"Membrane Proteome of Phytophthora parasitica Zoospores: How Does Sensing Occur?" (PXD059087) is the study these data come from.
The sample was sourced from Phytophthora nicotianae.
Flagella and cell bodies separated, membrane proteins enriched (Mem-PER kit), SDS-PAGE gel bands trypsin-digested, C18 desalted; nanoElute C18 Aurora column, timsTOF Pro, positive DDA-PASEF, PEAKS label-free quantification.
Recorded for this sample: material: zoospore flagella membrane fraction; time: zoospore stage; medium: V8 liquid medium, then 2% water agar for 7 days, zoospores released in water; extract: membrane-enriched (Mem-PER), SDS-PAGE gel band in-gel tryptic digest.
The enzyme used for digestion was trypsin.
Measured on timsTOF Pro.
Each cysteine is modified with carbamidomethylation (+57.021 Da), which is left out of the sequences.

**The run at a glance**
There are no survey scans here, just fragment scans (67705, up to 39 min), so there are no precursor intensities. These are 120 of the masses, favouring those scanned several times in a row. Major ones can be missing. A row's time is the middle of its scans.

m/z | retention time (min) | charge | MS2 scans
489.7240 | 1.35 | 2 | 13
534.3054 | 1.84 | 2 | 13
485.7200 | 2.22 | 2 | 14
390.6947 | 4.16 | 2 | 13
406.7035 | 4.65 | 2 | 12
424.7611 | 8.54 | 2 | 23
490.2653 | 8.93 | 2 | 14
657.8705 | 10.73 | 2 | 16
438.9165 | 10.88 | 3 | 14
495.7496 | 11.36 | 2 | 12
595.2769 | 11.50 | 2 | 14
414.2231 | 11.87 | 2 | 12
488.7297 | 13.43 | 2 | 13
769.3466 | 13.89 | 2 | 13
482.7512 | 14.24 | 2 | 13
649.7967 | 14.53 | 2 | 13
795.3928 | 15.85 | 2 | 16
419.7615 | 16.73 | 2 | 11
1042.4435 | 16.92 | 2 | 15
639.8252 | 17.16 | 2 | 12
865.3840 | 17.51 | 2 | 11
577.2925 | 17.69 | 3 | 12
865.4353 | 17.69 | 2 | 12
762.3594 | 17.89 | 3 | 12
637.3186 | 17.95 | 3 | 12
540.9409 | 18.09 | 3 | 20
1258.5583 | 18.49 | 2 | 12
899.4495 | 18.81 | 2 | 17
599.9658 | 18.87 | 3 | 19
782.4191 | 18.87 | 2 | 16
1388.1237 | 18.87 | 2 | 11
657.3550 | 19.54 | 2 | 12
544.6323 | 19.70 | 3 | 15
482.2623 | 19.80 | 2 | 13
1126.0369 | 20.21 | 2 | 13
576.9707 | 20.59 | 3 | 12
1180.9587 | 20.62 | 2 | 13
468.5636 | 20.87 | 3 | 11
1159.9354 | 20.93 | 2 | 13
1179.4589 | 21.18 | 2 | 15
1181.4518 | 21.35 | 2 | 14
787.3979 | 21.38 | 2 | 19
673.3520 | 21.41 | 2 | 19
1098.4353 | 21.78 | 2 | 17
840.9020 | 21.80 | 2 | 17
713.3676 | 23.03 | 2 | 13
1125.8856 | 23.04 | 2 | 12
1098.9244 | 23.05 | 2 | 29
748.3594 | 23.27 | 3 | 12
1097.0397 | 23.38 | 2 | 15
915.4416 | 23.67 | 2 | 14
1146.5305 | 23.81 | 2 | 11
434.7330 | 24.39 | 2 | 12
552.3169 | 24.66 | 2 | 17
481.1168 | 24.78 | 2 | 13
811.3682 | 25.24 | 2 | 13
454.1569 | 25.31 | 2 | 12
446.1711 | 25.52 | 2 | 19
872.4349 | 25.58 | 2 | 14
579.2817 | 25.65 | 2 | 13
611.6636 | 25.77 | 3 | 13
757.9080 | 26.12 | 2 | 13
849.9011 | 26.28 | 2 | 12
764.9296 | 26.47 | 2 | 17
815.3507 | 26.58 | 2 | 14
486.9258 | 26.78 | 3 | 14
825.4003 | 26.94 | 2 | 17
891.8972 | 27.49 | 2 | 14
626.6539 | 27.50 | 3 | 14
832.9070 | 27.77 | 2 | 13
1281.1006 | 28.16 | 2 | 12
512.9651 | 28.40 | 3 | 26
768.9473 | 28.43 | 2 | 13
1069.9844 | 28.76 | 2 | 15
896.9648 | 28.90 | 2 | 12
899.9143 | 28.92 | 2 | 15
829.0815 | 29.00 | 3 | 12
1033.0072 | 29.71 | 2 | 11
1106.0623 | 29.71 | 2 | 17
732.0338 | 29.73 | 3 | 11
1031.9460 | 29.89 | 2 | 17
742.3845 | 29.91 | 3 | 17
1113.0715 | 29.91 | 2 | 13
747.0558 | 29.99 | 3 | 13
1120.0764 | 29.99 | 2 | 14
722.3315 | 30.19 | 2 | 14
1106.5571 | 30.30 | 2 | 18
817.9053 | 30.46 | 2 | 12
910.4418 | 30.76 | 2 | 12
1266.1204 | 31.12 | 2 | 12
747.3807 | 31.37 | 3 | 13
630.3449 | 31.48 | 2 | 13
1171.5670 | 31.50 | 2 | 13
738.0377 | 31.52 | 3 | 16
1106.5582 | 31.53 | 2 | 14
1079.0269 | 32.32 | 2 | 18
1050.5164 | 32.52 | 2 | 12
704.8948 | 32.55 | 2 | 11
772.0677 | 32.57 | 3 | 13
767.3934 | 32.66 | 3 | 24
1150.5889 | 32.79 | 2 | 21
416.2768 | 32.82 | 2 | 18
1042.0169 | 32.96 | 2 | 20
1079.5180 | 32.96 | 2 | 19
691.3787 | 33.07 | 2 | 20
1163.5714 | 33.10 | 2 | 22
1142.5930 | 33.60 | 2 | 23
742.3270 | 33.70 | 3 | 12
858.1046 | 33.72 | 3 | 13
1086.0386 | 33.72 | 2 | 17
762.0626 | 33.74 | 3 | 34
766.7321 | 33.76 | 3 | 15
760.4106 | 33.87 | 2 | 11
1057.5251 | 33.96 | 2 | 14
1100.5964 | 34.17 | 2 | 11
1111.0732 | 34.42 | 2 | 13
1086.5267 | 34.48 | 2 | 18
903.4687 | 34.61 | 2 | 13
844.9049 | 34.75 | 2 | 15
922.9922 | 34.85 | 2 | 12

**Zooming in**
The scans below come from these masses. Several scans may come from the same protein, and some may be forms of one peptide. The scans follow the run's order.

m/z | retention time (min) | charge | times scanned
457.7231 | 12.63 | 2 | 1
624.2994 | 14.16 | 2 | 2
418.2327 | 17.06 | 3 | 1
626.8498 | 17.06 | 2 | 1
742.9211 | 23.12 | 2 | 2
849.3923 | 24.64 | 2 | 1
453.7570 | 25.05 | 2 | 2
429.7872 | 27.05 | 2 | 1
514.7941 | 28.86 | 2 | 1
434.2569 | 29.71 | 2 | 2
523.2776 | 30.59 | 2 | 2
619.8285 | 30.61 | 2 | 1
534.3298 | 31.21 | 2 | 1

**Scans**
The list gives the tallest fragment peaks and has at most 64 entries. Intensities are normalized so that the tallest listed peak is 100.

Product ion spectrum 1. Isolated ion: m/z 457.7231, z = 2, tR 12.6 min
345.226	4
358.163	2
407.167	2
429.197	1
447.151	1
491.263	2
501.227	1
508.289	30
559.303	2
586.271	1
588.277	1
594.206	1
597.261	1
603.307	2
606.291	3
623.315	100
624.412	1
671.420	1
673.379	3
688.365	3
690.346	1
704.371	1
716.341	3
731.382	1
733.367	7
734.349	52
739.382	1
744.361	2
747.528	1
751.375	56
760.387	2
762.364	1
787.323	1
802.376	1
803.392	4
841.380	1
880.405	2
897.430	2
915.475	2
Ions assigned: 345.226 y(3)+ | 491.263 y(4)-NH3+ | 508.289 y(4)+ | 606.291 y(5)-NH3+ | 623.315 y(5)+ | 733.367 y(6)-H2O+ | 734.349 y(6)-NH3+ | 751.375 y(6)+
Peptide candidates:
1) YQDYGLR, 99%
From: Potassium voltage-gated channel subfamily A member 4 (AM587_10002863, A0A0W8DVC1)

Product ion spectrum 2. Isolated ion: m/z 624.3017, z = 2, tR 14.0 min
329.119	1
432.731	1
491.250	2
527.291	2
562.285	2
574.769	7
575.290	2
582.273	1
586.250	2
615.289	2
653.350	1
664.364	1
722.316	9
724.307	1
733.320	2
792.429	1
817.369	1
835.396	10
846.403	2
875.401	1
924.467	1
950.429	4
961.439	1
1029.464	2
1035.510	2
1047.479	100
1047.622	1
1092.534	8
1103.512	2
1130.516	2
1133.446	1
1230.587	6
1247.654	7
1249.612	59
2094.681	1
Ions assigned: 491.250 y(5)+ | 562.285 y(6)+ | 574.769 y(11)++ | 722.316 y(7)+ | 835.396 y(8)+ | 950.429 y(9)+ | 1029.464 y(10)-H2O+ | 1047.479 y(10)+ | 1130.516 y(11)-H2O+
Peptide candidates:
1) VTPDICADASAK, 99%
From: Uncharacterized protein (L915_09056, W2GTV5)

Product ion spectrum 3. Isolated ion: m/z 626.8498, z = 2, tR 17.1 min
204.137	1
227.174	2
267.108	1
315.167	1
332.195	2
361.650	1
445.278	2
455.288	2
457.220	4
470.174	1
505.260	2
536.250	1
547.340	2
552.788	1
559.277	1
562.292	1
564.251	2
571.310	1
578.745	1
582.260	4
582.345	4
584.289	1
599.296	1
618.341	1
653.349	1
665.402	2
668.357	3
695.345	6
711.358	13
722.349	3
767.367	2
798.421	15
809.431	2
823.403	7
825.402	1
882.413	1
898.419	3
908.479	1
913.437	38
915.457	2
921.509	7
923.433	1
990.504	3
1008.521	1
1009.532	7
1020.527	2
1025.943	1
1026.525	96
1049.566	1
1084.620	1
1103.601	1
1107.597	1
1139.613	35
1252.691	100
Ions assigned: 204.137 y(2)+ | 227.174 b(2)+ | 267.108 internal-EH | 315.167 y(3)-NH3+ | 332.195 y(3)+ | 445.278 y(4)+ | 455.288 b(4)+ | 457.220 y(8)++ | 505.260 y(9)-NH3++ | 582.345 y(5)+ | 618.341 precursor-NH3++ | 653.349 b(6)-H2O+ | 798.421 y(7)+ | 913.437 y(8)+ | 921.509 b(8)+ | 1008.521 y(9)-H2O+ | 1026.525 y(9)+ | 1049.566 b(9)+ | 1139.613 y(10)+ | 1252.691 precursor+
Peptide candidates:
1) ILLDSEHLQGK, 99%
From: Protein kinase domain-containing protein (AM587_10002850, A0A0W8BWU0)

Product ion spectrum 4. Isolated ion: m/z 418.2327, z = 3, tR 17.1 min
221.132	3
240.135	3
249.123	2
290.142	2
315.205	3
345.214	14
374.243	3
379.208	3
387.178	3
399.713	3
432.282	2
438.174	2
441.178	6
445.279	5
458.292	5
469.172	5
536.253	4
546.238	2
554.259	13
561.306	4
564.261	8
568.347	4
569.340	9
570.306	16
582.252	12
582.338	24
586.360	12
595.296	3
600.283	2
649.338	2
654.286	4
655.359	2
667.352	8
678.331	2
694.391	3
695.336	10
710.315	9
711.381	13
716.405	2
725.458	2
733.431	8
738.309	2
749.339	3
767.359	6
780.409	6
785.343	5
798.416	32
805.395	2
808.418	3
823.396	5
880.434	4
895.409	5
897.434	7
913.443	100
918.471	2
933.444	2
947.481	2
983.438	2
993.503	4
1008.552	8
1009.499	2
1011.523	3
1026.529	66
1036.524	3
The same neutral mass as scan 3, at another charge and at about the same time. Recurring here: that scan's y(4)+, y(5)+, y(7)+, y(8)+ and y(9)+.
Ions assigned: 379.208 internal-HLQ | 399.713 y(7)++ | 445.279 y(4)+ | 469.172 internal-DSEH | 561.306 y(10)-H2O++ | 570.306 y(10)++ | 582.338 y(5)+ | 711.381 y(6)+ | 780.409 y(7)-H2O+ | 798.416 y(7)+ | 808.418 b(7)+ | 913.443 y(8)+ | 1009.499 y(9)-NH3+ | 1026.529 y(9)+
Peptide candidates:
1) ILLDSEHLQGK, 90%
From: Protein kinase domain-containing protein (AM587_10002850, A0A0W8BWU0)

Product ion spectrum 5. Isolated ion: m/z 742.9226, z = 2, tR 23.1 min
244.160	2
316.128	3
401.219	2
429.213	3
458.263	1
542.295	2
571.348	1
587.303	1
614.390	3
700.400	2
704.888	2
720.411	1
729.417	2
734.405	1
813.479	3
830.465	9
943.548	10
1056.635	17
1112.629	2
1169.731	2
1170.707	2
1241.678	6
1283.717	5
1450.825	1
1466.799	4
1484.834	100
Ions assigned: 316.128 b(3)+ | 401.219 a(4)+ | 429.213 b(4)+ | 458.263 internal-LTDK | 542.295 b(5)+ | 614.390 y(5)+ | 729.417 y(6)+ | 734.405 precursor-NH3++ | 830.465 y(7)+ | 943.548 y(8)+ | 1056.635 y(9)+ | 1112.629 b(10)+ | 1241.678 b(11)+ | 1484.834 precursor+
Peptide candidates:
1) SNNILLTDKLEPK, 99%
From: Protein kinase domain-containing protein (AM587_10002850, A0A0W8BWU0)

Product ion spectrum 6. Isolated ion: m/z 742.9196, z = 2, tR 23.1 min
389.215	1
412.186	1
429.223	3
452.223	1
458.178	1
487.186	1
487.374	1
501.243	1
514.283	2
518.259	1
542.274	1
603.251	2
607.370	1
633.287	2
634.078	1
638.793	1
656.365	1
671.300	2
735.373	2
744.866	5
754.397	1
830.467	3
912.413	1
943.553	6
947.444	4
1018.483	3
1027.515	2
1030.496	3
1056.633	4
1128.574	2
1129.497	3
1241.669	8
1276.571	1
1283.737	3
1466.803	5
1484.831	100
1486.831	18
Same precursor as scan 5 and at about the same time. Recurring here: scan 5's b(11)+, y(7)+, y(8)+ and y(9)+.
Ions assigned: 412.186 b(4)-NH3+ | 830.467 y(7)+ | 943.553 y(8)+ | 1056.633 y(9)+ | 1241.669 b(11)+ | 1283.737 y(11)+ | 1484.831 precursor+
Peptide candidates:
1) SNNILLTDKLEPK, 90%
From: Protein kinase domain-containing protein (AM587_10002850, A0A0W8BWU0)

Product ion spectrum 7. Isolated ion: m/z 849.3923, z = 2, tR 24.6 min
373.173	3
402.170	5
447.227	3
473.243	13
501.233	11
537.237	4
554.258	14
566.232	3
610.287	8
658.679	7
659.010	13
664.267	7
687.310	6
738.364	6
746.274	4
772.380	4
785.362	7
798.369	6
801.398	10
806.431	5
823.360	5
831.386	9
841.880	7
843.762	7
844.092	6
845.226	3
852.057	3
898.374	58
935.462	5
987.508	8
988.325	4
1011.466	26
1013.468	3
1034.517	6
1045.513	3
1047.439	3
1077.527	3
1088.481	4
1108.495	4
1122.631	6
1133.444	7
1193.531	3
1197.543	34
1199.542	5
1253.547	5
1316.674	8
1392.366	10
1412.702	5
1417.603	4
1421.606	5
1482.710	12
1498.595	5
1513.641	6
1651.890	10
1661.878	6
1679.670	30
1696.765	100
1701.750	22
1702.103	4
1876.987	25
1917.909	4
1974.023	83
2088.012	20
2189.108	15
Ions assigned: 373.173 internal-SGEV | 402.170 b(5)+ | 447.227 y(4)+ | 501.233 b(6)+ | 610.287 y(5)+ | 687.310 b(7)+ | 785.362 y(13)++ | 898.374 y(7)+ | 1011.466 y(8)+ | 1088.481 b(10)+ | 1197.543 y(9)+
Peptide candidates:
1) GASGEVWICQYN[Deamidated]GQK, 55%
2) GASGEVWICQYNGQ[Deamidated]K, 15%
Positional isomers that this scan does not fully resolve.
From: Protein kinase domain-containing protein (AM587_10002850, A0A0W8BWU0), if the peptide is right

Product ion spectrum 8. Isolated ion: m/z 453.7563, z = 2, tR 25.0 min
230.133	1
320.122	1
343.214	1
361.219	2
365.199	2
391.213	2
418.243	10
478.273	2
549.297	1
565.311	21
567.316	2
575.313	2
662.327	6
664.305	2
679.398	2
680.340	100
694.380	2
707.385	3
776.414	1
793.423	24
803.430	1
Ions assigned: 343.214 y(3)-H2O+ | 361.219 y(3)+ | 418.243 y(4)+ | 565.311 y(5)+ | 662.327 y(6)-H2O+ | 680.340 y(6)+ | 793.423 y(7)+
Peptide candidates:
1) LIDFGVSR, 85%
2) IIDFGVSR, 15%
I/L variants: identical fragment masses.
From: Protein kinase domain-containing protein (AM587_10002850, A0A0W8BWU0)

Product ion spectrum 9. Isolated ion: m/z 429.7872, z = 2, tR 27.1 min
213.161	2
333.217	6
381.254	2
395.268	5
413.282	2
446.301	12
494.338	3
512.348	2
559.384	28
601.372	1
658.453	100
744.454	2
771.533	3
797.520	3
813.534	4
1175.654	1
Ions assigned: 213.161 internal-IV | 333.217 y(3)+ | 395.268 b(4)-H2O+ | 413.282 b(4)+ | 446.301 y(4)+ | 559.384 y(5)+ | 658.453 y(6)+ | 771.533 y(7)+
Peptide candidates:
1) SIVLISVK, 99%
From: Uncharacterized protein (L915_09056, W2GTV5)

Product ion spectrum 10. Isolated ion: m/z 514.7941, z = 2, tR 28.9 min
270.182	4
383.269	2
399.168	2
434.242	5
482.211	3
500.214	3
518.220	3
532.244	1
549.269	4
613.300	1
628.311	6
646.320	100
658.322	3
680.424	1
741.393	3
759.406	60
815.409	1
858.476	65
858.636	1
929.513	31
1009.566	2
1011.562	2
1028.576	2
Ions assigned: 270.182 b(3)+ | 383.269 b(4)+ | 399.168 internal-PDW | 434.242 y(3)+ | 500.214 internal-PDWT | 532.244 y(4)-NH3+ | 549.269 y(4)+ | 628.311 y(5)-H2O+ | 646.320 y(5)+ | 741.393 y(6)-H2O+ | 759.406 y(6)+ | 858.476 y(7)+ | 929.513 y(8)+ | 1028.576 precursor+
Peptide candidates:
1) VAVLPDWTK, 99%
From: Uncharacterized protein (L915_09056, W2GTV5)

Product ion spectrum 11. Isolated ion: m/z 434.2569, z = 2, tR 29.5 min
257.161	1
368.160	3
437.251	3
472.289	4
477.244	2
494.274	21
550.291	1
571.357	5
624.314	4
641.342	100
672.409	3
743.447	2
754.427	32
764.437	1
Ions assigned: 257.161 y(2)-NH3+ | 368.160 internal-FGY | 437.251 y(3)+ | 477.244 y(4)-NH3+ | 494.274 y(4)+ | 624.314 y(5)-NH3+ | 641.342 y(5)+ | 754.427 y(6)+
Peptide candidates:
1) LLFGYVR, 99%
From: Potassium voltage-gated channel subfamily A member 4 (AM587_10002863, A0A0W8DVC1)

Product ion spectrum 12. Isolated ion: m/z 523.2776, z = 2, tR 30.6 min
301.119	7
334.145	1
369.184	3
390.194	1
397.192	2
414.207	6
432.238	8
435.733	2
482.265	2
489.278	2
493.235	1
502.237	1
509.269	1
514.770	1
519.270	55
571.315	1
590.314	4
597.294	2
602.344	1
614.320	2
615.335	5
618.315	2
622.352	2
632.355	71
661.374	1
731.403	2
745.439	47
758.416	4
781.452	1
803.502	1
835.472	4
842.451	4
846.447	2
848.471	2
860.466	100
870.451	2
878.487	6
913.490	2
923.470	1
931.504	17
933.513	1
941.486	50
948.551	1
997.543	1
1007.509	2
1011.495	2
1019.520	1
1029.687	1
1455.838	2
Ions assigned: 301.119 b(3)+ | 432.238 y(3)+ | 509.269 b(5)-H2O+ | 519.270 y(4)+ | 597.294 b(6)-NH3+ | 614.320 b(6)+ | 632.355 y(5)+ | 745.439 y(6)+ | 842.451 y(7)-H2O+ | 860.466 y(7)+ | 913.490 y(8)-H2O+ | 931.504 y(8)+
Peptide candidates:
1) NADLLSWAR, 99%
From: Protein kinase domain-containing protein (AM587_10002850, A0A0W8BWU0)

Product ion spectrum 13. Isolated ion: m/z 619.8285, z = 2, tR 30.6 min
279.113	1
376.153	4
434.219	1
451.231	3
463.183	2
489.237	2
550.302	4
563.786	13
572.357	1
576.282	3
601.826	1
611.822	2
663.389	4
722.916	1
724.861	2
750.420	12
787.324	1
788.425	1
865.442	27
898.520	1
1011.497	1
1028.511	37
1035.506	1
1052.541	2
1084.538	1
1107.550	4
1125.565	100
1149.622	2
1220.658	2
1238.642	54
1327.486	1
Ions assigned: 376.153 internal-PYD | 451.231 y(3)+ | 463.183 internal-PYDS | 489.237 b(4)+ | 550.302 y(4)+ | 663.389 y(5)+ | 750.420 y(6)+ | 788.425 b(7)+ | 865.442 y(7)+ | 1028.511 y(8)+ | 1107.550 y(9)-H2O+ | 1125.565 y(9)+ | 1238.642 precursor+
Peptide candidates:
1) IPYDSLVFER, 99%
From: Protein kinase domain-containing protein (AM587_10002850, A0A0W8BWU0)

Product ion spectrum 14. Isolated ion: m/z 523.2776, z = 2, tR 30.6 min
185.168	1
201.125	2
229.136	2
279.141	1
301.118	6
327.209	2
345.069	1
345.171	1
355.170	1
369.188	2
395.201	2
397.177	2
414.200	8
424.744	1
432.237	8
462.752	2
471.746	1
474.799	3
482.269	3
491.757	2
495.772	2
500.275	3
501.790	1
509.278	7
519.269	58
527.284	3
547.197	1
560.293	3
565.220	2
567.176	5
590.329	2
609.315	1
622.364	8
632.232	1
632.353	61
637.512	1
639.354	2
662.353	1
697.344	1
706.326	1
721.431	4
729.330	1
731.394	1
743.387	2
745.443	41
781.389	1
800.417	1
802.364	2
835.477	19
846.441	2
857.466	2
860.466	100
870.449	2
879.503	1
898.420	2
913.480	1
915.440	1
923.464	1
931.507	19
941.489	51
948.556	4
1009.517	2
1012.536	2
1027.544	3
Same precursor as scan 12 and at about the same time. Recurring here: scan 12's b(3)+, y(3)+, y(4)+, y(5)+, y(6)+, y(7)+ and y(8)+.
Ions assigned: 201.125 internal-LS | 301.118 b(3)+ | 397.177 b(4)-NH3+ | 414.200 b(4)+ | 432.237 y(3)+ | 509.278 b(5)-H2O+ | 519.269 y(4)+ | 527.284 b(5)+ | 632.353 y(5)+ | 745.443 y(6)+ | 860.466 y(7)+ | 931.507 y(8)+
Peptide candidates:
1) NADLLSWAR, 99%
From: Protein kinase domain-containing protein (AM587_10002850, A0A0W8BWU0)

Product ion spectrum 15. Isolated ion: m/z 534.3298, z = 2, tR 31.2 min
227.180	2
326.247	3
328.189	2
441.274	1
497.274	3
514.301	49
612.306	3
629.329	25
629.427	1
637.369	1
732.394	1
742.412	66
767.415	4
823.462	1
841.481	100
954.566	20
Ions assigned: 326.247 b(3)+ | 328.189 internal-VLD | 441.274 internal-LVLD | 497.274 y(4)-NH3+ | 514.301 y(4)+ | 612.306 y(5)-NH3+ | 629.329 y(5)+ | 742.412 y(6)+ | 841.481 y(7)+ | 954.566 y(8)+
Peptide candidates:
1) ILVLDPIER, 99%
From: Potassium voltage-gated channel subfamily A member 4 (AM587_10002863, A0A0W8DVC1)

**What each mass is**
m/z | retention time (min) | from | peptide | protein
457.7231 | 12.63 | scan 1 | YQDYGLR | Potassium voltage-gated channel subfamily A member 4 (A0A0W8DVC1)
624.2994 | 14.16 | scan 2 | VTPDICADASAK | Uncharacterized protein (W2GTV5)
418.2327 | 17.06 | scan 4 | ILLDSEHLQGK | Protein kinase domain-containing protein (A0A0W8BWU0)
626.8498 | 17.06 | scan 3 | ILLDSEHLQGK | Protein kinase domain-containing protein (A0A0W8BWU0)
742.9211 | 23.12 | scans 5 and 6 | SNNILLTDKLEPK | Protein kinase domain-containing protein (A0A0W8BWU0)
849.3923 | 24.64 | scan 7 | GASGEVWICQYN[Deamidated]GQK (uncertain) | Protein kinase domain-containing protein (A0A0W8BWU0), if the peptide is right
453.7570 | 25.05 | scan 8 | LIDFGVSR | Protein kinase domain-containing protein (A0A0W8BWU0)
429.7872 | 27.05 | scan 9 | SIVLISVK | Uncharacterized protein (W2GTV5)
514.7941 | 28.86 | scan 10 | VAVLPDWTK | Uncharacterized protein (W2GTV5)
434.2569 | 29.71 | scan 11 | LLFGYVR | Potassium voltage-gated channel subfamily A member 4 (A0A0W8DVC1)
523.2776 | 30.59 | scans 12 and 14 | NADLLSWAR | Protein kinase domain-containing protein (A0A0W8BWU0)
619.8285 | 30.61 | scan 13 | IPYDSLVFER | Protein kinase domain-containing protein (A0A0W8BWU0)
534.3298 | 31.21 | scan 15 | ILVLDPIER | Potassium voltage-gated channel subfamily A member 4 (A0A0W8DVC1)

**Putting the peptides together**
- Scans 1, 11 and 15: 3 peptides of Potassium voltage-gated channel subfamily A member 4 (AM587_10002863, A0A0W8DVC1). These scans cover residues 311-317, 341-347 and 481-489 of its 882 residues.
- Scans 2, 9 and 10: 3 peptides of Uncharacterized protein (L915_09056, W2GTV5). These scans cover residues 279-290, 474-481 and 608-616 of its 672 residues.
- Scans 3, 4, 5, 6, 8, 12, 13 and 14: 5 peptides of Protein kinase domain-containing protein (AM587_10002850, A0A0W8BWU0). These scans cover residues 372-382, 384-393, 480-488 and 518-538 of its 656 residues. Scan 7 may belong here too.